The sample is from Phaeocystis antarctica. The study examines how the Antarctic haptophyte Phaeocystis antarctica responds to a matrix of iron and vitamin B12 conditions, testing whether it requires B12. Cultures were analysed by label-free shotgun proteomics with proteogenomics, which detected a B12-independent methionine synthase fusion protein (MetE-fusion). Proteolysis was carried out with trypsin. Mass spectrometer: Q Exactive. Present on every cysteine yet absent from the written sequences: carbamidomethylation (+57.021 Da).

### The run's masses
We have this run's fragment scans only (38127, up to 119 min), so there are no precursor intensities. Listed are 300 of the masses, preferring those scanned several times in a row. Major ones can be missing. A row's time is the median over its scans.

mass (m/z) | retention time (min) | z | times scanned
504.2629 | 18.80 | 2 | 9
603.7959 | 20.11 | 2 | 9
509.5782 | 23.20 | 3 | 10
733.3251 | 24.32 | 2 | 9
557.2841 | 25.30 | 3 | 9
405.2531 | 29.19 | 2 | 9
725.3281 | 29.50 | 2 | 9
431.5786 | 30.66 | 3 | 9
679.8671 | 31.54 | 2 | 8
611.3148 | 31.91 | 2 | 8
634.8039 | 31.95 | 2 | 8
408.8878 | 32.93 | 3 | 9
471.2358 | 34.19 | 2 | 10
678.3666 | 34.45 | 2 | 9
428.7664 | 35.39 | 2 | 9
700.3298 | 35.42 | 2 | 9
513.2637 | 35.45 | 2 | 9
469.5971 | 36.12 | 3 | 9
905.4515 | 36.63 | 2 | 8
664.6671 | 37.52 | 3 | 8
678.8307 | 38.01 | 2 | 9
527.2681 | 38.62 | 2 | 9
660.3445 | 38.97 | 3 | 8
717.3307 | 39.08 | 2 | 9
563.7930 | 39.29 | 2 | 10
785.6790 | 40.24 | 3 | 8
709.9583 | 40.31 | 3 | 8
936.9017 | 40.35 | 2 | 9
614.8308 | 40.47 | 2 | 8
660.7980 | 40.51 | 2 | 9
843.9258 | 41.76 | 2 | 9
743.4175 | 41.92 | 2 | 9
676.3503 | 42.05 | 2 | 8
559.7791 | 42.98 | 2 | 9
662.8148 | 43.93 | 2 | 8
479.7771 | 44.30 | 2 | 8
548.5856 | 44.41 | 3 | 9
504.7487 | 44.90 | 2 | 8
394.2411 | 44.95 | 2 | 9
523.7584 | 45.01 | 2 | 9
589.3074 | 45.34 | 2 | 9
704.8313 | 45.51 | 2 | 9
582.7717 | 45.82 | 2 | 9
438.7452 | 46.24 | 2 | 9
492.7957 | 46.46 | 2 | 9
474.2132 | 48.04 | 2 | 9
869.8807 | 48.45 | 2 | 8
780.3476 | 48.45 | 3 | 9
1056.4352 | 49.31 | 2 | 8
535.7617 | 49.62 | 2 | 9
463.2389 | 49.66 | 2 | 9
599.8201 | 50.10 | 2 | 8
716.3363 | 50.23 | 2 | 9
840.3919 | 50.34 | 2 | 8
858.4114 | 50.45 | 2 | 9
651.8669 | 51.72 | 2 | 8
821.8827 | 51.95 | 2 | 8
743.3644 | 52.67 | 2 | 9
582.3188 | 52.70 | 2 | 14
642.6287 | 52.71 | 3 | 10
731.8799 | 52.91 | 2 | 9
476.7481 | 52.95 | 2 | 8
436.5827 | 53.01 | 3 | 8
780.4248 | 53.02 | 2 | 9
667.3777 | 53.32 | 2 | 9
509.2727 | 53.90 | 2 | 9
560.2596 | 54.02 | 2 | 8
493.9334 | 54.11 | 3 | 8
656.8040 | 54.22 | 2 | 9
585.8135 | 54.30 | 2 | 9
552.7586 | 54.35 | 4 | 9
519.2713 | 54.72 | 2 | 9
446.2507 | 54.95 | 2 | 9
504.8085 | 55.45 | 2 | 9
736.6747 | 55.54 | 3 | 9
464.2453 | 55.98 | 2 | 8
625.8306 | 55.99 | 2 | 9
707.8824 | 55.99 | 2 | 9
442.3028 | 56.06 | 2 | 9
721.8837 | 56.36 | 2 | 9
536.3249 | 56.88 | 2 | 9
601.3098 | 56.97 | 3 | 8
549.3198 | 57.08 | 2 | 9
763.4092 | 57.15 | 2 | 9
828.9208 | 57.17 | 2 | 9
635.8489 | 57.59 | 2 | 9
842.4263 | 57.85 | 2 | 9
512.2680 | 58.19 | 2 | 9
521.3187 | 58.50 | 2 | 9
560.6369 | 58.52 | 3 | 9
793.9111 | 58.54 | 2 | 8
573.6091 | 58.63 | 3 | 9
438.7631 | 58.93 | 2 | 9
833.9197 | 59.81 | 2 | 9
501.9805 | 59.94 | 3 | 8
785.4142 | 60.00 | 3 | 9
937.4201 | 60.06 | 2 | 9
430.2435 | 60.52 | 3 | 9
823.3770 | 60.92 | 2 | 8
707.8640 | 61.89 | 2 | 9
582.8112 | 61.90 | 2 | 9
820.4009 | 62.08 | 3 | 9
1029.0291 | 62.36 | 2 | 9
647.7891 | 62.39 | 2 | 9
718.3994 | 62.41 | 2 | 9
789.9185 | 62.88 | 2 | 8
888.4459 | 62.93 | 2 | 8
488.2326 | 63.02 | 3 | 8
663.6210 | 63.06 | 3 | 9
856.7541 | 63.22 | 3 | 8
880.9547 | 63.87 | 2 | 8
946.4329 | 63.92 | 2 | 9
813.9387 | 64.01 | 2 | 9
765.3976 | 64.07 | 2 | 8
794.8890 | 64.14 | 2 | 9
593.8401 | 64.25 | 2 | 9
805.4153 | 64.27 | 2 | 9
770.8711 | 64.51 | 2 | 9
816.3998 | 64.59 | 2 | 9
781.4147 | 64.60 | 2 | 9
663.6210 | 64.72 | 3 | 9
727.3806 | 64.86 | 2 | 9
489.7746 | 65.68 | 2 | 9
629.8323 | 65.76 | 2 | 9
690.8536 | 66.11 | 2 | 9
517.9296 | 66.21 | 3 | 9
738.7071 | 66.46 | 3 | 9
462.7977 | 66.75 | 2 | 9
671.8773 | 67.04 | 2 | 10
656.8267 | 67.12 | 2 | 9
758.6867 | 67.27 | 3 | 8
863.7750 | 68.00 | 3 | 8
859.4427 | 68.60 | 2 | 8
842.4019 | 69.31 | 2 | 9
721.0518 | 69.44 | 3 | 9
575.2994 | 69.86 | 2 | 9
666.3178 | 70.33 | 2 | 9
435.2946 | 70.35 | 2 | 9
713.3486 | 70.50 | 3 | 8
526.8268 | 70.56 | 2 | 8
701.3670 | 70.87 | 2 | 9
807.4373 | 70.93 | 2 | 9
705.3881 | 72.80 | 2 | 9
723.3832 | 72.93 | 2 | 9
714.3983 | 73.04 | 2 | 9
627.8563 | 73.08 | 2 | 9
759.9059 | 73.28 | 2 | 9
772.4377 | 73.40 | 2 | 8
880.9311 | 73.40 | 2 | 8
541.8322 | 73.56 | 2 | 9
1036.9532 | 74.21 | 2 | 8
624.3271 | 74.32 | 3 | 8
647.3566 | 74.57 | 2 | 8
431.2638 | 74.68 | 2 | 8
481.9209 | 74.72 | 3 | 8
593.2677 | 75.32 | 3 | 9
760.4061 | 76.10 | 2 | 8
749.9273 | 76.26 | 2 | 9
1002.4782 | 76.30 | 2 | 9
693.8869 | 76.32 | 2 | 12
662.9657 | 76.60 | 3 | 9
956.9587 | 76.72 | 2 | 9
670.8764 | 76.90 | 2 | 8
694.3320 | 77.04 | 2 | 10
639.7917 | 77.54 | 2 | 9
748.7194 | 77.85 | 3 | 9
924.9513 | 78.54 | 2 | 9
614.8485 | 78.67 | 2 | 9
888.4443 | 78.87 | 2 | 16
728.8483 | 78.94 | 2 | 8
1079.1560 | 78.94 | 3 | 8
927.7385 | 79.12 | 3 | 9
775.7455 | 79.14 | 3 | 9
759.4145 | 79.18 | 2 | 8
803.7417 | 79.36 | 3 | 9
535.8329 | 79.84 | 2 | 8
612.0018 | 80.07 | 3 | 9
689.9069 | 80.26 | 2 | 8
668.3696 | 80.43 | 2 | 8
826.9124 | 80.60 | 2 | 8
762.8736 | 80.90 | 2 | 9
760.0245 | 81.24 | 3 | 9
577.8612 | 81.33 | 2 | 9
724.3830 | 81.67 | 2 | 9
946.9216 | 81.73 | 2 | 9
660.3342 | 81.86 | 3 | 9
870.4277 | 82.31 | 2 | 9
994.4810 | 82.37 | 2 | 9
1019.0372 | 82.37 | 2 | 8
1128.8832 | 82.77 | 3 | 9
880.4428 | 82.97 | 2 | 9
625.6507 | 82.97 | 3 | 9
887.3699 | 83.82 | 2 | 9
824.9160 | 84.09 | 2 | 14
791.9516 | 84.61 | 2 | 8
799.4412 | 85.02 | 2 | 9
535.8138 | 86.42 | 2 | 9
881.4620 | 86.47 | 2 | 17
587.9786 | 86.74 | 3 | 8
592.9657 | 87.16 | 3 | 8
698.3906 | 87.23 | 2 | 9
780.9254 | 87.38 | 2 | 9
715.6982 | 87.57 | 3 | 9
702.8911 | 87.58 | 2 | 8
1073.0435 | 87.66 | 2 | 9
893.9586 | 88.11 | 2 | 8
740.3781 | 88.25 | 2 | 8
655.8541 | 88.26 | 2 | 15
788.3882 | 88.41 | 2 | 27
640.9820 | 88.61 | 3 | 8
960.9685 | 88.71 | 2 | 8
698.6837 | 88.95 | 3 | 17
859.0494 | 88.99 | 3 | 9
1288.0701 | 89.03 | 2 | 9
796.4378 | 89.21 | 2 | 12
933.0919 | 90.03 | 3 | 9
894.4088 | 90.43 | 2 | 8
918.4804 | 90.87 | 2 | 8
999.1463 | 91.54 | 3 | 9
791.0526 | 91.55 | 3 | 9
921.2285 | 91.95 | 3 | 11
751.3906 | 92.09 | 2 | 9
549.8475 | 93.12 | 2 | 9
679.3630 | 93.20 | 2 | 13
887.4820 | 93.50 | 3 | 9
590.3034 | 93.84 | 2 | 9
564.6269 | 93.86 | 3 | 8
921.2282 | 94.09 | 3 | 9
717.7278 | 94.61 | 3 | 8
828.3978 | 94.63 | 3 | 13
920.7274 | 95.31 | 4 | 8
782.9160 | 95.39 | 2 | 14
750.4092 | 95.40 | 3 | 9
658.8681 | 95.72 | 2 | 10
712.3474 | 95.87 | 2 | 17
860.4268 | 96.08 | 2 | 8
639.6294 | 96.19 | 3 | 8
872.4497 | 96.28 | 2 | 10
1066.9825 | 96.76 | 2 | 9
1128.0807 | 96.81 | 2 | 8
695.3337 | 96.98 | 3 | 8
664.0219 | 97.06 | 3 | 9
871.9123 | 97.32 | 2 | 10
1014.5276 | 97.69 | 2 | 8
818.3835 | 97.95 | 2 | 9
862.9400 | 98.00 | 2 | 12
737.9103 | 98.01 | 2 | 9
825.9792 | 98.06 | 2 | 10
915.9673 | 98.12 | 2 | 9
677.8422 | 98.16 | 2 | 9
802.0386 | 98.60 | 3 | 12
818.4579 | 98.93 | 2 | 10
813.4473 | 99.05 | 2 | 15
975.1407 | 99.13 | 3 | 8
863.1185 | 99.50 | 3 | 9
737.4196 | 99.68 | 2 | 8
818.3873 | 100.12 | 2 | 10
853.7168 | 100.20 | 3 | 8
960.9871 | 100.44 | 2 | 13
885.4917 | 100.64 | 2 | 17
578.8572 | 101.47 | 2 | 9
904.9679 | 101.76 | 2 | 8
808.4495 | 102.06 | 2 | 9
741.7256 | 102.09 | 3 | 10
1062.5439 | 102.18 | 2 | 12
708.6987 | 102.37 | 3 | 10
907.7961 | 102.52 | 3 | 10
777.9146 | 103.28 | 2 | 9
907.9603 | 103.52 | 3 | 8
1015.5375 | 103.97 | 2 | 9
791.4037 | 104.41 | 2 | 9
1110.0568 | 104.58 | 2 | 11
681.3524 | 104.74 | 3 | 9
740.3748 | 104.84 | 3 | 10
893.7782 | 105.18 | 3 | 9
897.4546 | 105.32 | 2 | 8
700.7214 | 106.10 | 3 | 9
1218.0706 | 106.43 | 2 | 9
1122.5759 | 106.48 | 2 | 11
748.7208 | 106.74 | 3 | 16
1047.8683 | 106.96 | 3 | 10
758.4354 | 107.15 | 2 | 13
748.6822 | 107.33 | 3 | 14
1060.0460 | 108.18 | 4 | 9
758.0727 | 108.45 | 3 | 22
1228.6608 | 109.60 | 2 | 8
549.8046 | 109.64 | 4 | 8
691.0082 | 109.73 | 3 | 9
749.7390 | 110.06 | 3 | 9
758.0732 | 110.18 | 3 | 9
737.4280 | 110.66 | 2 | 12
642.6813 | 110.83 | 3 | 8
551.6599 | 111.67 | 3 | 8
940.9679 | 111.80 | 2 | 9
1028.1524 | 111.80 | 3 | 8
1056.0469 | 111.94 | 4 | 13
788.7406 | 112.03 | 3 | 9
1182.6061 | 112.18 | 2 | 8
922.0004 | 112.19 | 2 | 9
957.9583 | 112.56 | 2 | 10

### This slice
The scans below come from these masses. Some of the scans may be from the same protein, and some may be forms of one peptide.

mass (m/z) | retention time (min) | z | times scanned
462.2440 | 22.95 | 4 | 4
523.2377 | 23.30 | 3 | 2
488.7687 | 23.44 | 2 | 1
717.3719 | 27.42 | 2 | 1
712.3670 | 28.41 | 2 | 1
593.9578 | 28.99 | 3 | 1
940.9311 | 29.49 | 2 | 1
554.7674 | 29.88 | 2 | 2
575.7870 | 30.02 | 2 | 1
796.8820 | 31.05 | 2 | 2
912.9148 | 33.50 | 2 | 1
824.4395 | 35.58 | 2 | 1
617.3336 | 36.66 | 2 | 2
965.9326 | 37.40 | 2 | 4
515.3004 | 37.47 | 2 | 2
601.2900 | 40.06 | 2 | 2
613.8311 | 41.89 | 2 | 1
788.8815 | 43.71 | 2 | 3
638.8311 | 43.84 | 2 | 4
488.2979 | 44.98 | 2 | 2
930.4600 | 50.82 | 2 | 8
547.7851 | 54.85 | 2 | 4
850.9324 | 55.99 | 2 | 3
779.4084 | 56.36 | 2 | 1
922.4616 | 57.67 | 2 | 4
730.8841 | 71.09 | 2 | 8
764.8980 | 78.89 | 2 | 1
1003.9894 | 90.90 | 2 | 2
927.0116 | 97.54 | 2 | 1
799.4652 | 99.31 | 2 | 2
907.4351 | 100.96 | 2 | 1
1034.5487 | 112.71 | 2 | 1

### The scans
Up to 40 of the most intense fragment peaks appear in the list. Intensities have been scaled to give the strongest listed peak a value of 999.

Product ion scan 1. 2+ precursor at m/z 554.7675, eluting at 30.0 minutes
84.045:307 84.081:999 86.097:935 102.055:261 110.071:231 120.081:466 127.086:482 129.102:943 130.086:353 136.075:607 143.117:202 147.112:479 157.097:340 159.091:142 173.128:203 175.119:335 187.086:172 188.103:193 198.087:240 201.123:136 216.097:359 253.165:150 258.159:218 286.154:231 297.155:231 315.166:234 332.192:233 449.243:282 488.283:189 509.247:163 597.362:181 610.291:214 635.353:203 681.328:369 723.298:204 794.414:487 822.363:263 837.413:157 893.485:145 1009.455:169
Top candidate: VGDSDFGVNAK
Posterior probability: 0.99
What each peak is:
| m/z | ion |
|---|---|
| 84.081 | Imm-K-NH3 |
| 120.081 | Imm-F |
| 129.102 | a2 |
| 130.086 | y1-NH3 |
| 147.112 | y1 |
| 157.097 | b2 |
| 201.123 | y2-NH3 |
| 315.166 | y3-NH3 |
| 332.192 | y3 |
| 488.283 | y5 |
| 635.353 | y6 |
| 837.413 | y8 |
| 1009.455 | y10 |

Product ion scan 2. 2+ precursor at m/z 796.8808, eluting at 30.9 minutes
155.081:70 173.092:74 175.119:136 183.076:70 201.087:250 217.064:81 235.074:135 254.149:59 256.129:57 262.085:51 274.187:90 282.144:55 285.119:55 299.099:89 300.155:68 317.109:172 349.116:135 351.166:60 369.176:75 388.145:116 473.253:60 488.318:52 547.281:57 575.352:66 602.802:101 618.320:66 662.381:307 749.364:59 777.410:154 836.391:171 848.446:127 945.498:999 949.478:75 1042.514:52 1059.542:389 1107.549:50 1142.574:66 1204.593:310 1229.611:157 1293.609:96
Top candidate: EAVSM(ox)NPADSSTIVR
Posterior probability: 0.99
What each peak is:
| m/z | ion |
|---|---|
| 173.092 | a2 |
| 175.119 | y1 |
| 183.076 | b2-H2O |
| 201.087 | b2 |
| 217.064 | internal-SM(ox)-H2O |
| 235.074 | internal-SM(ox) |
| 262.085 | internal-M(ox)N |
| 274.187 | y2 |
| 282.144 | b3-H2O |
| 300.155 | b3 |
| 349.116 | internal-SM(ox)N |
| 369.176 | b4-H2O |
| 473.253 | y9++ |
| 488.318 | y4 |
| 575.352 | y5 |
| 662.381 | y6 |
| 777.410 | y7 |
| 848.446 | y8 |
| 945.498 | y9 |
| 1042.514 | y10-NH3 |
| 1059.542 | y10 |
| 1142.574 | y11-CH4SO |
| 1229.611 | y12-CH4SO |
| 1293.609 | y12 |

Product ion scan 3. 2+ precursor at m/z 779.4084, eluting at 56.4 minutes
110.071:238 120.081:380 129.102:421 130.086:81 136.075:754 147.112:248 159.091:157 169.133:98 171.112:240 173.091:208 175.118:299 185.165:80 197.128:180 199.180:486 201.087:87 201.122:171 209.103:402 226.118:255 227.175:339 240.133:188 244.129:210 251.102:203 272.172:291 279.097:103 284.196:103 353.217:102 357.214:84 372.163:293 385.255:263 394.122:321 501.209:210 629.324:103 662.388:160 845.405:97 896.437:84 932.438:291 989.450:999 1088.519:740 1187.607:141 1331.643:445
Top candidate: ILGSVVGSTDEDIPR
Posterior probability: 0.99
What each peak is:
| m/z | ion |
|---|---|
| 171.112 | internal-LG |
| 175.118 | y1 |
| 199.180 | a2 |
| 226.118 | internal-GSV-H2O |
| 227.175 | b2 |
| 244.129 | internal-GSV |
| 272.172 | y2 |
| 284.196 | b3 |
| 353.217 | b4-H2O |
| 357.214 | internal-LGSV |
| 385.255 | y3 |
| 629.324 | y5 |
| 845.405 | y7 |
| 932.438 | y8 |
| 989.450 | y9 |
| 1088.519 | y10 |
| 1331.643 | y13 |

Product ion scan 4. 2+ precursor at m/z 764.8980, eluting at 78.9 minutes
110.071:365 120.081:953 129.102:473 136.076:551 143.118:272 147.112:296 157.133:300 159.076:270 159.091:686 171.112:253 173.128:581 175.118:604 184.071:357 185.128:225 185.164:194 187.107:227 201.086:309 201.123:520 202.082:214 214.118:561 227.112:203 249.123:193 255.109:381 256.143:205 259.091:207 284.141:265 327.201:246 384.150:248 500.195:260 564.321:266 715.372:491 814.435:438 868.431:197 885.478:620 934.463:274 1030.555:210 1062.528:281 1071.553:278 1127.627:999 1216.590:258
Top candidate: GGSAEPSEADLLAALK
Posterior probability: 0.60
What each peak is:
| m/z | ion |
|---|---|
| 129.102 | y1-H2O |
| 147.112 | y1 |
| 184.071 | b3-H2O |
| 202.082 | b3 |
| 255.109 | b4-H2O |
| 384.150 | b5-H2O |
| 564.321 | y11++ |
| 1127.627 | y11 |

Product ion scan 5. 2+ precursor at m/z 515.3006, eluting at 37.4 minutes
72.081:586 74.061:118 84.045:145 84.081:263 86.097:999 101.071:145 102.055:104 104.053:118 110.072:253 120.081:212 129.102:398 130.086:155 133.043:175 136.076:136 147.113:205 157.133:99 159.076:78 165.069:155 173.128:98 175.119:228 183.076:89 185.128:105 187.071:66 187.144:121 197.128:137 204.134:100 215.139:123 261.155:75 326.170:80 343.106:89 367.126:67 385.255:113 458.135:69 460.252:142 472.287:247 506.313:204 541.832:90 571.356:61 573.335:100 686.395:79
Top candidate: LTELIGAAGGK
Posterior probability: 0.99
What each peak is:
| m/z | ion |
|---|---|
| 74.061 | Imm-T |
| 84.045 | Imm-E-H2O |
| 84.081 | Imm-K-NH3 |
| 86.097 | Imm-L/I |
| 102.055 | Imm-E |
| 129.102 | y1-H2O |
| 130.086 | y1-NH3 |
| 147.113 | y1 |
| 187.144 | a2 |
| 197.128 | b2-H2O |
| 204.134 | y2 |
| 215.139 | b2 |
| 261.155 | y3 |
| 326.170 | b3-H2O |
| 460.252 | y6 |
| 573.335 | y7 |

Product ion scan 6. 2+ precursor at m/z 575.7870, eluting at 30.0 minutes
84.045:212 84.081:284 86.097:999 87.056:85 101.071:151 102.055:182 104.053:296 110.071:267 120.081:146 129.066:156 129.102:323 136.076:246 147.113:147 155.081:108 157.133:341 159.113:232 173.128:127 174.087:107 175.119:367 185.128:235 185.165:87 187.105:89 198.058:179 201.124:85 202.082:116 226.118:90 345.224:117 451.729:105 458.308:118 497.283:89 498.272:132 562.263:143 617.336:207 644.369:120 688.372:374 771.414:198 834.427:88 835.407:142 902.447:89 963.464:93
Top candidate: ALMM(ox)ASANAVR
Posterior probability: 0.98
What each peak is:
| m/z | ion |
|---|---|
| 86.097 | Imm-L/I |
| 87.056 | Imm-N |
| 104.053 | Imm-M |
| 157.133 | a2 |
| 175.119 | y1 |
| 185.128 | b2 |
| 345.224 | y3 |
| 617.336 | y6 |
| 688.372 | y7 |
| 771.414 | y8-CH4SO |
| 835.407 | y8 |
| 902.447 | y9-CH4SO |

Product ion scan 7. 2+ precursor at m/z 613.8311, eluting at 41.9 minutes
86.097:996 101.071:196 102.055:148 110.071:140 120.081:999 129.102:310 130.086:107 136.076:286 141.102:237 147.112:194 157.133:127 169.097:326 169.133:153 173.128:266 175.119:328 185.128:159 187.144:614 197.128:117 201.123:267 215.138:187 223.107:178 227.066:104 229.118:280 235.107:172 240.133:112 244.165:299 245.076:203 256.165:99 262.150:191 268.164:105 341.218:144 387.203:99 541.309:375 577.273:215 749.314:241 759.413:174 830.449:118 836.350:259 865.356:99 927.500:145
Top candidate: VEAPAFAPPATR
Posterior probability: 0.99
What each peak is:
| m/z | ion |
|---|---|
| 102.055 | Imm-E |
| 120.081 | Imm-F |
| 175.119 | y1 |
| 201.123 | a2 |
| 229.118 | b2 |
| 240.133 | internal-APA |
| 387.203 | internal-APAF |
| 541.309 | y5 |
| 759.413 | y7 |
| 830.449 | y8 |
| 927.500 | y9 |

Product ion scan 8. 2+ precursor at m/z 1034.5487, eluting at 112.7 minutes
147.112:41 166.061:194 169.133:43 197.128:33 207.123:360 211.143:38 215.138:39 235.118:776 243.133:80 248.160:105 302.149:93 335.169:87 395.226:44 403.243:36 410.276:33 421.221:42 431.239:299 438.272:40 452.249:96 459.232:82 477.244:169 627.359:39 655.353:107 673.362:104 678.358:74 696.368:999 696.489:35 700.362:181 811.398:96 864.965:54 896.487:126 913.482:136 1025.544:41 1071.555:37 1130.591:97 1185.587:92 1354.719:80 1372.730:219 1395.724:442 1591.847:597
Top candidate: GGIPHPVPLELFDPFGFTK
Posterior probability: 0.90
What each peak is:
| m/z | ion |
|---|---|
| 147.112 | y1 |
| 248.160 | y2 |
| 302.149 | internal-PFG |
| 395.226 | y3 |
| 431.239 | internal-PHPV |
| 452.249 | y4 |
| 678.358 | y6-H2O |
| 696.368 | y6 |
| 811.398 | y7 |
| 1025.544 | parent-H2O++ |
| 1071.555 | y9 |
| 1354.719 | b13-H2O |
| 1372.730 | b13 |

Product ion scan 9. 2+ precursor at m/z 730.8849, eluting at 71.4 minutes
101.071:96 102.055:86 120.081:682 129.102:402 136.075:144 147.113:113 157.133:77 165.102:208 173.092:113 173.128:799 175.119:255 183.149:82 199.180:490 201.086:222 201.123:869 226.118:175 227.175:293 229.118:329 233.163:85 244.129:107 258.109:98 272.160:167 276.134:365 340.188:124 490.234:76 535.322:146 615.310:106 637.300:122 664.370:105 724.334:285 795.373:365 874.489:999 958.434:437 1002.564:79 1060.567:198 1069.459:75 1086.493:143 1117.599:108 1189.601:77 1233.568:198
Top candidate: SLAEGEPLEFQIK
Posterior probability: 0.99
What each peak is:
| m/z | ion |
|---|---|
| 101.071 | Imm-Q |
| 102.055 | Imm-E |
| 120.081 | Imm-F |
| 129.102 | y1-H2O |
| 147.113 | y1 |
| 173.092 | internal-AE-CO |
| 173.128 | a2 |
| 201.086 | internal-AE |
| 201.123 | b2 |
| 258.109 | internal-AEG |
| 272.160 | b3 |
| 276.134 | internal-FQ |
| 340.188 | internal-EPL |
| 535.322 | y4 |
| 615.310 | internal-PLEFQ |
| 664.370 | y5 |
| 874.489 | y7 |
| 1060.567 | y9 |
| 1189.601 | y10 |

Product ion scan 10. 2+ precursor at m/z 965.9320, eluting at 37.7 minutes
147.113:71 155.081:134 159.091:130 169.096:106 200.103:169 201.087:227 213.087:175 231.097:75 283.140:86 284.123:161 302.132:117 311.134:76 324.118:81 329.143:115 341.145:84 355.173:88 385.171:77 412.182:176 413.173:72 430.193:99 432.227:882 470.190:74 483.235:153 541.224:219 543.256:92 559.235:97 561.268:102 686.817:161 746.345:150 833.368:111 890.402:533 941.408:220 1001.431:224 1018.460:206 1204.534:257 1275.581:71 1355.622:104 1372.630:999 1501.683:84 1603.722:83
Top candidate: unidentified

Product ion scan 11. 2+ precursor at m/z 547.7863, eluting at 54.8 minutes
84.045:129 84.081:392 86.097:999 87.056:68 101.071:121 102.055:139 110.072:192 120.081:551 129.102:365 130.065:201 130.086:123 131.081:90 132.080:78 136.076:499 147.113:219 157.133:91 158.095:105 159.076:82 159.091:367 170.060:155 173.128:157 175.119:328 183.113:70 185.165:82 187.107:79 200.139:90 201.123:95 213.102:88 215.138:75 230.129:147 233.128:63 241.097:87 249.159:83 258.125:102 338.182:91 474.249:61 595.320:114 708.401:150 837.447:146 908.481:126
Top candidate: WAELGTVYR
Posterior probability: 0.99
What each peak is:
| m/z | ion |
|---|---|
| 84.045 | Imm-E-H2O |
| 86.097 | Imm-L/I |
| 102.055 | Imm-E |
| 131.081 | internal-GT-CO |
| 136.076 | Imm-Y |
| 159.076 | internal-GT |
| 159.091 | Imm-W |
| 173.128 | internal-TV-CO |
| 175.119 | y1 |
| 183.113 | internal-TV-H2O |
| 201.123 | internal-TV |
| 230.129 | a2 |
| 258.125 | b2 |
| 338.182 | y2 |
| 595.320 | y5 |
| 708.401 | y6 |
| 837.447 | y7 |
| 908.481 | y8 |

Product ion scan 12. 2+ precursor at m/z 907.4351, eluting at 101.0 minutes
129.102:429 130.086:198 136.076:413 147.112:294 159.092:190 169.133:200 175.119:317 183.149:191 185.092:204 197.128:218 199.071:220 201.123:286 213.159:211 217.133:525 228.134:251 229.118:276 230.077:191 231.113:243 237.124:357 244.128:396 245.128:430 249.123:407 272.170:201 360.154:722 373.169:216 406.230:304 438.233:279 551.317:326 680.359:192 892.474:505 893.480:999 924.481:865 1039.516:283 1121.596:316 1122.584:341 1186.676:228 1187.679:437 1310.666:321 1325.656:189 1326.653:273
Top candidate: SGVEMGTLDPFELGFSK
Posterior probability: 0.99
What each peak is:
| m/z | ion |
|---|---|
| 129.102 | y1-H2O |
| 130.086 | y1-NH3 |
| 147.112 | y1 |
| 244.128 | b3 |
| 360.154 | internal-DPF |
| 373.169 | b4 |
| 438.233 | y4 |
| 551.317 | y5 |
| 680.359 | y6 |
| 924.481 | y8 |
| 1039.516 | y9 |
| 1310.666 | y12 |

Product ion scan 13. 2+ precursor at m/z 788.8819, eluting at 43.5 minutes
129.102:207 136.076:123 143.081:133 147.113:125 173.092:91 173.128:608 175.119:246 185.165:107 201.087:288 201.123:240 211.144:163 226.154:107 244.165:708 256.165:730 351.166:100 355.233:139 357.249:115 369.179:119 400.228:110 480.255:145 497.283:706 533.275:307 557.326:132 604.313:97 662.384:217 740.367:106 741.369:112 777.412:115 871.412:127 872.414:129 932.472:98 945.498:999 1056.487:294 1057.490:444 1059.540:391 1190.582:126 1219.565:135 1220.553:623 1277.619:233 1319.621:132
Compared with scan 2, the neutral mass is about 16.00 Da lighter. Recurring here: that scan's b2, y1, y6, y7, y9 and y10. Shifted by that mass: that scan's y12 to 1277.619.
Top candidate: EAVSMNPADSSTIVR
Posterior probability: 0.99
What each peak is:
| m/z | ion |
|---|---|
| 173.092 | a2 |
| 175.119 | y1 |
| 201.087 | b2 |
| 369.179 | b4-H2O |
| 662.384 | y6 |
| 777.412 | y7 |
| 945.498 | y9 |
| 1059.540 | y10 |
| 1190.582 | y11 |
| 1277.619 | y12 |
Further peaks fit a co-eluting peptide: AALVYGQMNEPPGAR/2 at m/z 787.39, with b2 143.081, b3 256.165, b4 355.233, y4 400.228, y5 497.283, y7 740.367, y8 871.412, y10 1056.487

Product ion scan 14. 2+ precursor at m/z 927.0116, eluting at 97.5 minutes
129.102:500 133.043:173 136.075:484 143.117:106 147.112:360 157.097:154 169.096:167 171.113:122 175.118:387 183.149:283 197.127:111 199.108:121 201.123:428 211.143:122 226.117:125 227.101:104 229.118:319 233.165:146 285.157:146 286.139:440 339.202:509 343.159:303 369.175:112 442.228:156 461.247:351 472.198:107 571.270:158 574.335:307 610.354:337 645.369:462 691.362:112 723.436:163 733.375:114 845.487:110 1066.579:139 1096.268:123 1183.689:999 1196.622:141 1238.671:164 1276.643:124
Top candidate: GDLGVEVPLQTVAIWQK
Posterior probability: 0.99
What each peak is:
| m/z | ion |
|---|---|
| 129.102 | y1-H2O |
| 147.112 | y1 |
| 286.139 | b3 |
| 339.202 | internal-PLQ |
| 343.159 | b4 |
| 442.228 | b5 |
| 461.247 | y3 |
| 571.270 | b6 |
| 574.335 | y4 |
| 610.354 | internal-PLQTVA |
| 645.369 | y5 |
| 845.487 | y7 |
| 1183.689 | y10 |

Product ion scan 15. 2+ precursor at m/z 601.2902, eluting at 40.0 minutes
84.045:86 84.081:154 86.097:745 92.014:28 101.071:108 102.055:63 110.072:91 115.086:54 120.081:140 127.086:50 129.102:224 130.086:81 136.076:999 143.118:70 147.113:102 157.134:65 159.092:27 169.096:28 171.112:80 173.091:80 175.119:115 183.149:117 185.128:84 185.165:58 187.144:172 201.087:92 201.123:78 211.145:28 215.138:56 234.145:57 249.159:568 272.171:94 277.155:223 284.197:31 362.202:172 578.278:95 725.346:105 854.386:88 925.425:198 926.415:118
Top candidate: YLAEFSEGASK
Posterior probability: 0.99
What each peak is:
| m/z | ion |
|---|---|
| 84.045 | Imm-E-H2O |
| 84.081 | Imm-K-NH3 |
| 86.097 | Imm-L/I |
| 102.055 | Imm-E |
| 120.081 | Imm-F |
| 129.102 | y1-H2O |
| 130.086 | y1-NH3 |
| 136.076 | Imm-Y |
| 147.113 | y1 |
| 157.134 | internal-LA-CO |
| 173.091 | internal-AE-CO |
| 185.128 | internal-LA |
| 201.087 | internal-AE |
| 234.145 | y2 |
| 249.159 | a2 |
| 277.155 | b2 |
| 362.202 | y4 |
| 578.278 | y6 |
| 725.346 | y7 |
| 854.386 | y8 |
| 925.425 | y9 |

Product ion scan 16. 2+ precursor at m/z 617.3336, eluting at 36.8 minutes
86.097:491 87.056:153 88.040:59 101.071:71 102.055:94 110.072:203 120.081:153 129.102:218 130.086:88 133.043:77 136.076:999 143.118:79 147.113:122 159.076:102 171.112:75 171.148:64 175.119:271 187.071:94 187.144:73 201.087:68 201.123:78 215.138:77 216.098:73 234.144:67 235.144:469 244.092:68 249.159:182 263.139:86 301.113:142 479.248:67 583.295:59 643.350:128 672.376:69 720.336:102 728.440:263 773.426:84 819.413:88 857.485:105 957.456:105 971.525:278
Top candidate: YVNEGGIQVVR
Posterior probability: 0.90
What each peak is:
| m/z | ion |
|---|---|
| 86.097 | Imm-L/I |
| 87.056 | Imm-N |
| 101.071 | Imm-Q |
| 102.055 | Imm-E |
| 136.076 | Imm-Y |
| 143.118 | internal-GI-CO |
| 159.076 | internal-EG-CO |
| 171.112 | internal-GI |
| 175.119 | y1 |
| 187.071 | internal-EG |
| 216.098 | internal-NE-CO |
| 235.144 | a2 |
| 244.092 | internal-NE |
| 263.139 | b2 |
| 301.113 | internal-NEG |
| 728.440 | y7 |
| 857.485 | y8 |
| 971.525 | y9 |

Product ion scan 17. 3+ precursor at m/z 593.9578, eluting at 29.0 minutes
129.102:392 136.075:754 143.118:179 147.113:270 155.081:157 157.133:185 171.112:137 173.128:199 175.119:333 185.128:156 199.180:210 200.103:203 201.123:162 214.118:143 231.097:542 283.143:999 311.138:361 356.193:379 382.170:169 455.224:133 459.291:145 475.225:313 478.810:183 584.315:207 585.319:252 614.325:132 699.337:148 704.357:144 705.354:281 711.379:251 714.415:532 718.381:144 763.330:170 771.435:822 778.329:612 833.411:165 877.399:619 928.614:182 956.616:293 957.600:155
Top candidate: VTQTEGM(ox)M(ox)VGPSAGAAIK
Posterior probability: 0.90
What each peak is:
| m/z | ion |
|---|---|
| 129.102 | y1-H2O |
| 147.113 | y1 |
| 173.128 | a2 |
| 201.123 | b2 |
| 459.291 | y5 |
| 714.415 | y8 |
| 763.330 | b7 |
| 771.435 | y9 |

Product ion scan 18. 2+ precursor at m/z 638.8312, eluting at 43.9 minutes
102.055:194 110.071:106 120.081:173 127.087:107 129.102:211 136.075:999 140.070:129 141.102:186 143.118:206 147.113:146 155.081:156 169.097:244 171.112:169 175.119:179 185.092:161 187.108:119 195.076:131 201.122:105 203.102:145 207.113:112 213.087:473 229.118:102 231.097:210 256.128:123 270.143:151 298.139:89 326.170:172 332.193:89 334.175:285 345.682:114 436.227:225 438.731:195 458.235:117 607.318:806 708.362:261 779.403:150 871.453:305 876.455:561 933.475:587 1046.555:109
Top candidate: ETLGPATPTSFR
Posterior probability: 0.99
What each peak is:
| m/z | ion |
|---|---|
| 102.055 | a1 |
| 120.081 | Imm-F |
| 127.087 | internal-GP-CO |
| 141.102 | internal-PA-CO |
| 143.118 | internal-LG-CO |
| 155.081 | internal-GP |
| 169.097 | internal-PA |
| 171.112 | internal-LG |
| 175.119 | y1 |
| 203.102 | a2 |
| 213.087 | b2-H2O |
| 231.097 | b2 |
| 270.143 | internal-PAT |
| 326.170 | b3-H2O |
| 345.682 | y6-H2O++ |
| 438.731 | y8++ |
| 458.235 | y9-H2O++ |
| 607.318 | y5 |
| 708.362 | y6 |
| 779.403 | y7 |
| 876.455 | y8 |
| 933.475 | y9 |
| 1046.555 | y10 |

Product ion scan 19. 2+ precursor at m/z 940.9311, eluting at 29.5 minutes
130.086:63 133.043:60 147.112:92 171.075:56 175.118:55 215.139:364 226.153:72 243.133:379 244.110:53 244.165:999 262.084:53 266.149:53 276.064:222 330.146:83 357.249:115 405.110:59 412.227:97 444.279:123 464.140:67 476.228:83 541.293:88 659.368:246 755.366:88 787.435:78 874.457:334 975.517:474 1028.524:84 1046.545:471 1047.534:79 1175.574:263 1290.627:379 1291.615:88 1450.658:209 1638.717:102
Top candidate: LESTCDEATSQSQSLPK
Posterior probability: 0.99
What each peak is:
| m/z | ion |
|---|---|
| 130.086 | y1-NH3 |
| 133.043 | Imm-C(cam) |
| 147.112 | y1 |
| 215.139 | a2 |
| 226.153 | y2-H2O |
| 243.133 | b2 |
| 244.165 | y2 |
| 262.084 | internal-TC |
| 276.064 | internal-CD |
| 357.249 | y3 |
| 444.279 | y4 |
| 464.140 | internal-STCD |
| 659.368 | y6 |
| 787.435 | y7 |
| 874.457 | y8 |
| 975.517 | y9 |
| 1028.524 | y10-H2O |
| 1046.545 | y10 |
| 1175.574 | y11 |
| 1290.627 | y12 |
| 1450.658 | y13 |
| 1638.717 | y15 |

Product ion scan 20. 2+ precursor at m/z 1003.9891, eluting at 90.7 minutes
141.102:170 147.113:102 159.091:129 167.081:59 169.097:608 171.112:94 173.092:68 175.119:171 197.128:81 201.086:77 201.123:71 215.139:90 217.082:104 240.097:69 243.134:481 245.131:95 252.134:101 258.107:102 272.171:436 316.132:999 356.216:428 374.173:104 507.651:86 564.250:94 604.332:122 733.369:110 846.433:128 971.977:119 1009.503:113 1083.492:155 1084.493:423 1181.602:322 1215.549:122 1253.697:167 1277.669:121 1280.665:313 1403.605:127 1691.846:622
Top candidate: PAM(ox)PANEVTAYLEASGLEK
Posterior probability: 0.90
What each peak is:
| m/z | ion |
|---|---|
| 141.102 | a2 |
| 147.113 | y1 |
| 169.097 | b2 |
| 171.112 | internal-GL |
| 173.092 | internal-TA |
| 201.086 | internal-EA |
| 201.123 | internal-VT |
| 215.139 | internal-LE-CO |
| 243.134 | internal-LE |
| 252.134 | b3-CH4SO |
| 316.132 | b3 |
| 604.332 | y6 |
| 733.369 | y7 |
| 846.433 | y16++ |
| 1009.503 | y9 |
| 1181.602 | y11 |
| 1280.665 | y12 |
| 1691.846 | y16 |

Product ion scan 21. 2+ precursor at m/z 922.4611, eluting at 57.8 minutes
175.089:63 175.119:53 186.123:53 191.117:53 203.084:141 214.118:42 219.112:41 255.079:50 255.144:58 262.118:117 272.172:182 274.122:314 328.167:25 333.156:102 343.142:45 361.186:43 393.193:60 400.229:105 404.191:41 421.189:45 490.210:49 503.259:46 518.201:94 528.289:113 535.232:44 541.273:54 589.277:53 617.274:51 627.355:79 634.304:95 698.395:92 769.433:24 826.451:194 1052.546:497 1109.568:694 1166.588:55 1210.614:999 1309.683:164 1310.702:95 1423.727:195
Top candidate: MAAFNVTGPEGAAVQGAPR
Posterior probability: 0.99
What each peak is:
| m/z | ion |
|---|---|
| 175.089 | a2 |
| 175.119 | y1 |
| 186.123 | internal-NV-CO |
| 191.117 | internal-AF-CO |
| 203.084 | b2 |
| 214.118 | internal-NV |
| 219.112 | internal-AF |
| 255.144 | y2-NH3 |
| 262.118 | internal-FN |
| 272.172 | y2 |
| 274.122 | b3 |
| 333.156 | internal-AFN |
| 361.186 | internal-FNV |
| 393.193 | a4 |
| 400.229 | y4 |
| 404.191 | internal-AAFN |
| 421.189 | b4 |
| 518.201 | b5-NH3 |
| 528.289 | y5 |
| 535.232 | b5 |
| 617.274 | b6-NH3 |
| 627.355 | y6 |
| 634.304 | b6 |
| 698.395 | y7 |
| 769.433 | y8 |
| 826.451 | y9 |
| 1052.546 | y11 |
| 1109.568 | y12 |
| 1210.614 | y13 |
| 1309.683 | y14 |
| 1423.727 | y15 |

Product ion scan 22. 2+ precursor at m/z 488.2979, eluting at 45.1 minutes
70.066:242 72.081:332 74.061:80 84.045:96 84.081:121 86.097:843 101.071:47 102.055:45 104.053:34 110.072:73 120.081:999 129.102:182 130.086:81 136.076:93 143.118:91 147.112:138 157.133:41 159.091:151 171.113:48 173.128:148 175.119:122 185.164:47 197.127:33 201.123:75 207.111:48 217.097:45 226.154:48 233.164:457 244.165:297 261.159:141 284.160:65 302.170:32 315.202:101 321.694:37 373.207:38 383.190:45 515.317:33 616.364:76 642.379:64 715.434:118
Top candidate: FLVTTVAPK
Posterior probability: 0.99
What each peak is:
| m/z | ion |
|---|---|
| 70.066 | Imm-P |
| 72.081 | Imm-V |
| 74.061 | Imm-T |
| 84.081 | Imm-K-NH3 |
| 86.097 | Imm-L/I |
| 120.081 | Imm-F |
| 129.102 | y1-H2O |
| 130.086 | y1-NH3 |
| 143.118 | internal-VA-CO |
| 147.112 | y1 |
| 171.113 | internal-VA |
| 173.128 | internal-VT-CO |
| 201.123 | internal-VT |
| 226.154 | y2-H2O |
| 233.164 | a2 |
| 244.165 | y2 |
| 261.159 | b2 |
| 284.160 | internal-VTT-H2O |
| 302.170 | internal-VTT |
| 315.202 | y3 |
| 373.207 | internal-TTVA |
| 515.317 | y5 |
| 616.364 | y6 |
| 715.434 | y7 |

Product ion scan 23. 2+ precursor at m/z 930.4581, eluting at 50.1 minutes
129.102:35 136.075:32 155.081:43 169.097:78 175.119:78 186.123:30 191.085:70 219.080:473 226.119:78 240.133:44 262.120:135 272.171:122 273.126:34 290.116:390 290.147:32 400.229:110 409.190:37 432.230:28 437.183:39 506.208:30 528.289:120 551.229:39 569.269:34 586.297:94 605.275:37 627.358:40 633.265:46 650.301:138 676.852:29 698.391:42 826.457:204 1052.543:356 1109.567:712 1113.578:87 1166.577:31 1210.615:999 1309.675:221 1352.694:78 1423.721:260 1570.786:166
Compared with scan 21, this peptide measures about 15.99 Da heavier. The peaks in common include that scan's y6, y7, y9, y11, y12, y13, y14 and y15. Shifted by that mass: scan 21's b2 to 219.080, b3 to 290.116, b4 to 437.183, b5 to 551.229, b6 to 650.301.
Top candidate: M(ox)AAFNVTGPEGAAVQGAPR
Posterior probability: 0.99
What each peak is:
| m/z | ion |
|---|---|
| 155.081 | b2-CH4SO |
| 169.097 | internal-AP |
| 175.119 | y1 |
| 191.085 | a2 |
| 219.080 | b2 |
| 226.119 | b3-CH4SO |
| 262.120 | a3 |
| 272.171 | y2 |
| 290.116 | b3 |
| 290.147 | internal-AAF |
| 400.229 | y4 |
| 409.190 | a4 |
| 437.183 | b4 |
| 528.289 | y5 |
| 551.229 | b5 |
| 586.297 | b6-CH4SO |
| 627.358 | y6 |
| 633.265 | b6-NH3 |
| 650.301 | b6 |
| 698.391 | y7 |
| 826.457 | y9 |
| 1052.543 | y11 |
| 1109.567 | y12 |
| 1210.615 | y13 |
| 1309.675 | y14 |
| 1423.721 | y15 |
| 1570.786 | y16 |

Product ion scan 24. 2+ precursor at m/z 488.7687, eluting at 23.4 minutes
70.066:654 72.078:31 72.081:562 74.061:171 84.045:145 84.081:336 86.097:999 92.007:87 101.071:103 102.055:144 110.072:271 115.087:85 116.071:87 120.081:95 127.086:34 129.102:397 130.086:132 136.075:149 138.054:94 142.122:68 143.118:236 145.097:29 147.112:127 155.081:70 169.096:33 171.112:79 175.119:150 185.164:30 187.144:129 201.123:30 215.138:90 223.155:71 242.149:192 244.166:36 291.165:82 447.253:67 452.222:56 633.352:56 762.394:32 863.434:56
Top candidate: ITESVGVGSK
Posterior probability: 0.99
What each peak is:
| m/z | ion |
|---|---|
| 72.081 | Imm-V |
| 74.061 | Imm-T |
| 84.045 | Imm-E-H2O |
| 84.081 | Imm-K-NH3 |
| 86.097 | Imm-L/I |
| 102.055 | Imm-E |
| 129.102 | y1-H2O |
| 130.086 | y1-NH3 |
| 147.112 | y1 |
| 187.144 | a2 |
| 215.138 | b2 |
| 291.165 | y3 |
| 447.253 | y5 |
| 633.352 | y7 |
| 762.394 | y8 |
| 863.434 | y9 |

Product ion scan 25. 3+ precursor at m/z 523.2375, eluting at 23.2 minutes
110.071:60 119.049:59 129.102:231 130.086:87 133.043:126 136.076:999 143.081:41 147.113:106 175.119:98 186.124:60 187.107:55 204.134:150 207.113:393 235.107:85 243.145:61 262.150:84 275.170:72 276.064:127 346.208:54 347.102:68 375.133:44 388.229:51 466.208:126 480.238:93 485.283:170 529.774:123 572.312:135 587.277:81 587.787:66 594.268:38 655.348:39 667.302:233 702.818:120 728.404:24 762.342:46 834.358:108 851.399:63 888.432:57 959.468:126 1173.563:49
Top candidate: YACDVACRPEAAGK
Posterior probability: 0.99
What each peak is:
| m/z | ion |
|---|---|
| 129.102 | y1-H2O |
| 130.086 | y1-NH3 |
| 133.043 | Imm-C(cam) |
| 136.076 | Imm-Y |
| 143.081 | internal-AA |
| 147.113 | y1 |
| 186.124 | y2-H2O |
| 187.107 | y2-NH3 |
| 204.134 | y2 |
| 207.113 | a2 |
| 235.107 | b2 |
| 275.170 | y3 |
| 276.064 | internal-CD |
| 346.208 | y4 |
| 347.102 | internal-ACD |
| 375.133 | internal-CDV |
| 480.238 | y9++ |
| 529.774 | y10++ |
| 667.302 | y12++ |
| 702.818 | y13++ |
| 728.404 | y7 |
| 888.432 | y8 |
| 959.468 | y9 |
| 1173.563 | y11 |

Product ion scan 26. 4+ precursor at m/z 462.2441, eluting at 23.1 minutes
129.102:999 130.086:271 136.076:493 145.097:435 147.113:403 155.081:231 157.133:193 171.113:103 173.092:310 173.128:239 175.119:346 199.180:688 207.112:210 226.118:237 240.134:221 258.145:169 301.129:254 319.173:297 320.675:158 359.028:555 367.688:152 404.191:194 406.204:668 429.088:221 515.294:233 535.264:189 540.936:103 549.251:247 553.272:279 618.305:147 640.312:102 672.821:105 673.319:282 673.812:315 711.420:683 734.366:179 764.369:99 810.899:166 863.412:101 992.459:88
Top candidate: IIGSIQNKEEGKGESEK
Posterior probability: 0.90
What each peak is:
| m/z | ion |
|---|---|
| 129.102 | y1-H2O |
| 130.086 | y1-NH3 |
| 147.113 | y1 |
| 173.092 | y3-H2O++ |
| 199.180 | a2 |
| 258.145 | y2-H2O |
| 367.688 | y7++ |
| 549.251 | y5 |
| 672.821 | y12-H2O++ |
| 673.319 | y12-NH3++ |
| 734.366 | y7 |
| 863.412 | y8 |
| 992.459 | y9 |

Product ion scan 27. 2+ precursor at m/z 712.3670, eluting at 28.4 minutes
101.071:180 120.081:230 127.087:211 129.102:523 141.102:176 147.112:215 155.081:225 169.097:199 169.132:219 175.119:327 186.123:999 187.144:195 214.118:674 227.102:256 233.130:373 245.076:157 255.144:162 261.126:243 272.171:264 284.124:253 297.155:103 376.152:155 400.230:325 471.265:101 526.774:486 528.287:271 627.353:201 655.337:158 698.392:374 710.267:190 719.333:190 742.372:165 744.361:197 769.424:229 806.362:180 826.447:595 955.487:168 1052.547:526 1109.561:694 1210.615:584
Compared with scan 21, this peptide measures about 420.19 Da lighter. Shared peaks include scan 21's y5, y6, y7, y8, y9, y11, y12 and y13. Shifted by that mass: scan 21's b6 to 214.118 (b2 here).
Top candidate: NVTGPEGAAVQGAPR
Posterior probability: 0.99
What each peak is:
| m/z | ion |
|---|---|
| 101.071 | Imm-Q |
| 127.087 | internal-GP-CO |
| 141.102 | internal-AP-CO |
| 155.081 | internal-GP |
| 169.097 | internal-AP |
| 175.119 | y1 |
| 186.123 | a2 |
| 214.118 | b2 |
| 227.102 | internal-PE |
| 255.144 | y2-NH3 |
| 272.171 | y2 |
| 284.124 | internal-GPE |
| 297.155 | b3-H2O |
| 400.230 | y4 |
| 526.774 | y11++ |
| 528.287 | y5 |
| 627.353 | y6 |
| 655.337 | y14++ |
| 698.392 | y7 |
| 769.424 | y8 |
| 826.447 | y9 |
| 955.487 | y10 |
| 1052.547 | y11 |
| 1109.561 | y12 |
| 1210.615 | y13 |

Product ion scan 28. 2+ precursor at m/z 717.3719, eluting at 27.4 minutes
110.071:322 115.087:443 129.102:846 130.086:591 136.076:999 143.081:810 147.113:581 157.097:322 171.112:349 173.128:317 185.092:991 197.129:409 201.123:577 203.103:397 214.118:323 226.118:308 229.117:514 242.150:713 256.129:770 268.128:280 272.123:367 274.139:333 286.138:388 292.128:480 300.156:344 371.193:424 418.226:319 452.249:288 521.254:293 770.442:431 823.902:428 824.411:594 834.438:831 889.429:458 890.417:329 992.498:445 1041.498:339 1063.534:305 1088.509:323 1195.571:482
Top candidate: AAVEAGTPM(ox)QTLTK
Posterior probability: 0.90
What each peak is:
| m/z | ion |
|---|---|
| 115.087 | a2 |
| 129.102 | y1-H2O |
| 130.086 | y1-NH3 |
| 143.081 | b2 |
| 147.113 | y1 |
| 242.150 | b3 |
| 256.129 | internal-GTP |
| 300.156 | internal-AVE |
| 371.193 | b4 |
| 770.442 | y7-CH4SO |
| 834.438 | y7 |
| 992.498 | y9 |
| 1063.534 | y10 |

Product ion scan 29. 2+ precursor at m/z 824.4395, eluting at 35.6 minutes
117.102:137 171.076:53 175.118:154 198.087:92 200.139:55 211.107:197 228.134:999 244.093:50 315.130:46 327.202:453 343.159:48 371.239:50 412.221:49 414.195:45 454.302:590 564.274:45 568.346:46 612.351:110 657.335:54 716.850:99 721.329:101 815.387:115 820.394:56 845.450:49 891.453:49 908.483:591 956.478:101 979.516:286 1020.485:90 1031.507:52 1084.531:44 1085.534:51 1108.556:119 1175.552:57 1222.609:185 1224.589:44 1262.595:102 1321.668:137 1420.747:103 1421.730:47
Top candidate: VQVVNEAPENNPPIK
Posterior probability: 0.99
What each peak is:
| m/z | ion |
|---|---|
| 200.139 | a2 |
| 211.107 | b2-NH3 |
| 228.134 | b2 |
| 244.093 | internal-NE |
| 315.130 | internal-NEA |
| 327.202 | b3 |
| 343.159 | internal-VNE |
| 414.195 | internal-VNEA |
| 454.302 | y4 |
| 568.346 | y5 |
| 891.453 | y8-NH3 |
| 908.483 | y8 |
| 979.516 | y9 |
| 1108.556 | y10 |
| 1222.609 | y11 |
| 1321.668 | y12 |
| 1420.747 | y13 |
Further peaks fit a co-eluting peptide: LGLTSGSADGTSSAAPVR/2 at m/z 823.92, with y1 175.118, y3 371.239, y9 845.450, y11 1031.507, y14 1262.595

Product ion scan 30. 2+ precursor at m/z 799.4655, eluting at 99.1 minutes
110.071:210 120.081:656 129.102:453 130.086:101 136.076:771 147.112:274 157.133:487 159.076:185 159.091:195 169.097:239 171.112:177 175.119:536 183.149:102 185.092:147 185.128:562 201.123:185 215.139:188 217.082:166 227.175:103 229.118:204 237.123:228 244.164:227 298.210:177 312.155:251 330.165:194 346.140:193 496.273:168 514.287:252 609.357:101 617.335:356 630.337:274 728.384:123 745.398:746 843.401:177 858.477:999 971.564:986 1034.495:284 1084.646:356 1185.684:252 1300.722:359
Top candidate: ALLDTLLLQNNLTR
Posterior probability: 0.99
What each peak is:
| m/z | ion |
|---|---|
| 157.133 | a2 |
| 175.119 | y1 |
| 185.128 | b2 |
| 201.123 | internal-LD-CO |
| 215.139 | internal-TL |
| 217.082 | internal-DT |
| 227.175 | internal-LL |
| 229.118 | internal-LD |
| 298.210 | b3 |
| 312.155 | internal-LDT-H2O |
| 330.165 | internal-LDT |
| 496.273 | b5-H2O |
| 514.287 | b5 |
| 609.357 | b6-H2O |
| 617.335 | y5 |
| 745.398 | y6 |
| 858.477 | y7 |
| 971.564 | y8 |
| 1084.646 | y9 |
| 1185.684 | y10 |
| 1300.722 | y11 |

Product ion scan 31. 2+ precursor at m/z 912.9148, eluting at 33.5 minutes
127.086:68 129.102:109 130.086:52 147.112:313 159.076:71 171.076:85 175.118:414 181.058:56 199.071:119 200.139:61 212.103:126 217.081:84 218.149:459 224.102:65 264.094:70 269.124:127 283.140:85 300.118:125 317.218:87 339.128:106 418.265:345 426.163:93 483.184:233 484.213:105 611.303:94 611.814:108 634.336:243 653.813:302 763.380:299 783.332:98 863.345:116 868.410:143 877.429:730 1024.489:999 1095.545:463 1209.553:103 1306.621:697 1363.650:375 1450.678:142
Top candidate: ESTGSGPNAFNESETVAK
Posterior probability: 0.99
What each peak is:
| m/z | ion |
|---|---|
| 129.102 | y1-H2O |
| 130.086 | y1-NH3 |
| 147.112 | y1 |
| 159.076 | internal-TG |
| 199.071 | b2-H2O |
| 200.139 | y2-H2O |
| 212.103 | internal-PN |
| 217.081 | b2 |
| 218.149 | y2 |
| 269.124 | internal-GPN |
| 283.140 | internal-PNA |
| 300.118 | b3-H2O |
| 317.218 | y3 |
| 418.265 | y4 |
| 634.336 | y6 |
| 653.813 | y12++ |
| 763.380 | y7 |
| 783.332 | b9-H2O |
| 877.429 | y8 |
| 1024.489 | y9 |
| 1306.621 | y12 |
| 1363.650 | y13 |
| 1450.678 | y14 |

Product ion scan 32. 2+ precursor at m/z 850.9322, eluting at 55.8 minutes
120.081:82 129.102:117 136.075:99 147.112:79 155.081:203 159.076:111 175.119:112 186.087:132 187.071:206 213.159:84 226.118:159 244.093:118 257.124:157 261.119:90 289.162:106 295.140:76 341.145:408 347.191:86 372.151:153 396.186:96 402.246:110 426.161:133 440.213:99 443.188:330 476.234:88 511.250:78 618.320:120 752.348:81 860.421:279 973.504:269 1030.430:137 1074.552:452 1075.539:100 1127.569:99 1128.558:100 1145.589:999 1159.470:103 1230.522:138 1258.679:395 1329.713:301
Top candidate: DAGQAIATLNQSELGGR
Posterior probability: 0.99
What each peak is:
| m/z | ion |
|---|---|
| 159.076 | a2 |
| 175.119 | y1 |
| 186.087 | internal-GQ |
| 187.071 | b2 |
| 244.093 | b3 |
| 257.124 | internal-AGQ |
| 289.162 | y3 |
| 372.151 | b4 |
| 402.246 | y4 |
| 426.161 | b5-NH3 |
| 443.188 | b5 |
| 618.320 | y6 |
| 860.421 | y8 |
| 973.504 | y9 |
| 1074.552 | y10 |
| 1127.569 | y11-H2O |
| 1128.558 | y11-NH3 |
| 1145.589 | y11 |
| 1258.679 | y12 |
| 1329.713 | y13 |

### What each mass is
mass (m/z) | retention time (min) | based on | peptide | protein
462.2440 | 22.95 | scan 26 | IIGSIQNKEEGKGESEK | 14-3-3 domain-containing protein (A0A7S0HJF3)
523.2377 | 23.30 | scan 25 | YACDVACRPEAAGK | Tryptophan synthase beta chain-like PALP domain-containing protein (A0A7S0EPT2)
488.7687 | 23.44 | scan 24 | ITESVGVGSK | Pyruvate kinase (A0A7S0I343)
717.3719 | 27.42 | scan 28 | AAVEAGTPM(ox)QTLTK | anthranilate phosphoribosyltransferase (A0A7S0HR39)
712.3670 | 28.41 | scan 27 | NVTGPEGAAVQGAPR | CSD domain-containing protein (A0A7S0HXI1)
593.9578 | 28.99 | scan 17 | VTQTEGM(ox)M(ox)VGPSAGAAIK | Tryptophan synthase beta chain-like PALP domain-containing protein (A0A7S0EPT2)
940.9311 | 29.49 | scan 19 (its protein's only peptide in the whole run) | LESTCDEATSQSQSLPK | EF-hand domain-containing protein (A0A7S0NCM8) (rests on one peptide)
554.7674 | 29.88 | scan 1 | VGDSDFGVNAK | DUF1499 domain-containing protein (A0A7S0ETI2)
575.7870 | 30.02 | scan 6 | ALMM(ox)ASANAVR | HMG box domain-containing protein (A0A7S0EED3)
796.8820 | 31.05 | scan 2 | EAVSM(ox)NPADSSTIVR | Peptidase S9 prolyl oligopeptidase catalytic domain-containing protein (A0A7S0HU05)
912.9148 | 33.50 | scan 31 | ESTGSGPNAFNESETVAK | Uncharacterized protein (A0A6T7MI32)
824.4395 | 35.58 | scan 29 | VQVVNEAPENNPPIK | Uncharacterized protein (A0A6T7MI32)
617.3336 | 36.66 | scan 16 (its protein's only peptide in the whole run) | YVNEGGIQVVR | Uncharacterized protein (A0A7S0ND48) (rests on one peptide)
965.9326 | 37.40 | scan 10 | unknown | -
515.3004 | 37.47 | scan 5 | LTELIGAAGGK | Argininosuccinate lyase (A0A7S0DVI0)
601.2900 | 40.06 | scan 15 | YLAEFSEGASK | 14-3-3 domain-containing protein (A0A7S0HJF3)
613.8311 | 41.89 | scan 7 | VEAPAFAPPATR | Uncharacterized protein (A0A7S0I1L3)
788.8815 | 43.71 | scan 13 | EAVSMNPADSSTIVR | Peptidase S9 prolyl oligopeptidase catalytic domain-containing protein (A0A7S0HU05)
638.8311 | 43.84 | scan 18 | ETLGPATPTSFR | Protein kinase domain-containing protein (A0A7S0HZJ0)
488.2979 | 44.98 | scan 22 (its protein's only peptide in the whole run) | FLVTTVAPK | Alpha/beta hydrolase (A0A7S0E5S1) (rests on one peptide)
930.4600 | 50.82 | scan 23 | M(ox)AAFNVTGPEGAAVQGAPR | CSD domain-containing protein (A0A7S0HXI1)
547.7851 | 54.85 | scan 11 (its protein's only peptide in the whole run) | WAELGTVYR | threonine--tRNA ligase (A0A7S0HEY7) (rests on one peptide)
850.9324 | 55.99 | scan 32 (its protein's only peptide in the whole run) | DAGQAIATLNQSELGGR | a variant or close relative of RRM domain-containing protein (A0A7S0E283) (rests on one peptide)
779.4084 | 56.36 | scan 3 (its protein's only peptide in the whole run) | ILGSVVGSTDEDIPR | J domain-containing protein (A0A7S0E3E7) (rests on one peptide)
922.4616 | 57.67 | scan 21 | MAAFNVTGPEGAAVQGAPR | CSD domain-containing protein (A0A7S0HXI1)
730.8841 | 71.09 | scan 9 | SLAEGEPLEFQIK | CSD domain-containing protein (A0A7S0HXI1)
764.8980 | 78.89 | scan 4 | GGSAEPSEADLLAALK (uncertain) | Uncharacterized protein (A0A7S0I1L3), if the peptide is right
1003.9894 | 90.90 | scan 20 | PAM(ox)PANEVTAYLEASGLEK | Tryptophan synthase beta chain-like PALP domain-containing protein (A0A7S0EPT2)
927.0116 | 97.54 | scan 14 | GDLGVEVPLQTVAIWQK | Pyruvate kinase (A0A7S0I343)
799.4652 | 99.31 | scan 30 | ALLDTLLLQNNLTR | anthranilate phosphoribosyltransferase (A0A7S0HR39)
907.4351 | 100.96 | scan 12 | SGVEMGTLDPFELGFSK | anthranilate phosphoribosyltransferase (A0A7S0HR39)
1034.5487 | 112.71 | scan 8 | GGIPHPVPLELFDPFGFTK | Chlorophyll a-b binding protein, chloroplastic (A0A7S0E0K2)

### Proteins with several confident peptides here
- Scans 9, 21, 23 and 27: 3 peptides of CSD domain-containing protein (PANT1444_LOCUS17702, A0A7S0HXI1). These scans cover residues 79-91 and 99-117 of its 133 residues.
- Scans 12, 28 and 30: 3 peptides of anthranilate phosphoribosyltransferase (PANT1444_LOCUS11811, A0A7S0HR39). These scans cover residues 22-35, 256-272 and 332-345 of its 353 residues.
- Scans 14 and 24: 2 peptides of Pyruvate kinase (PANT1444_LOCUS19988, A0A7S0I343). These scans cover residues 142-151 and 281-297 of its 509 residues.
- Scans 15 and 26: 2 peptides of 14-3-3 domain-containing protein (PANT1444_LOCUS8583, A0A7S0HJF3). These scans cover residues 59-75 and 129-139 of its 234 residues.
- Scans 17, 20 and 25: 3 peptides of Tryptophan synthase beta chain-like PALP domain-containing protein (PANT1444_LOCUS11588, A0A7S0EPT2). These scans cover residues 2-20 and 324-355 of its 406 residues.
- Scans 29 and 31: 2 peptides of Uncharacterized protein (PANT1444_LOCUS38, A0A6T7MI32). These scans cover residues 150-164 and 214-231 of its 297 residues.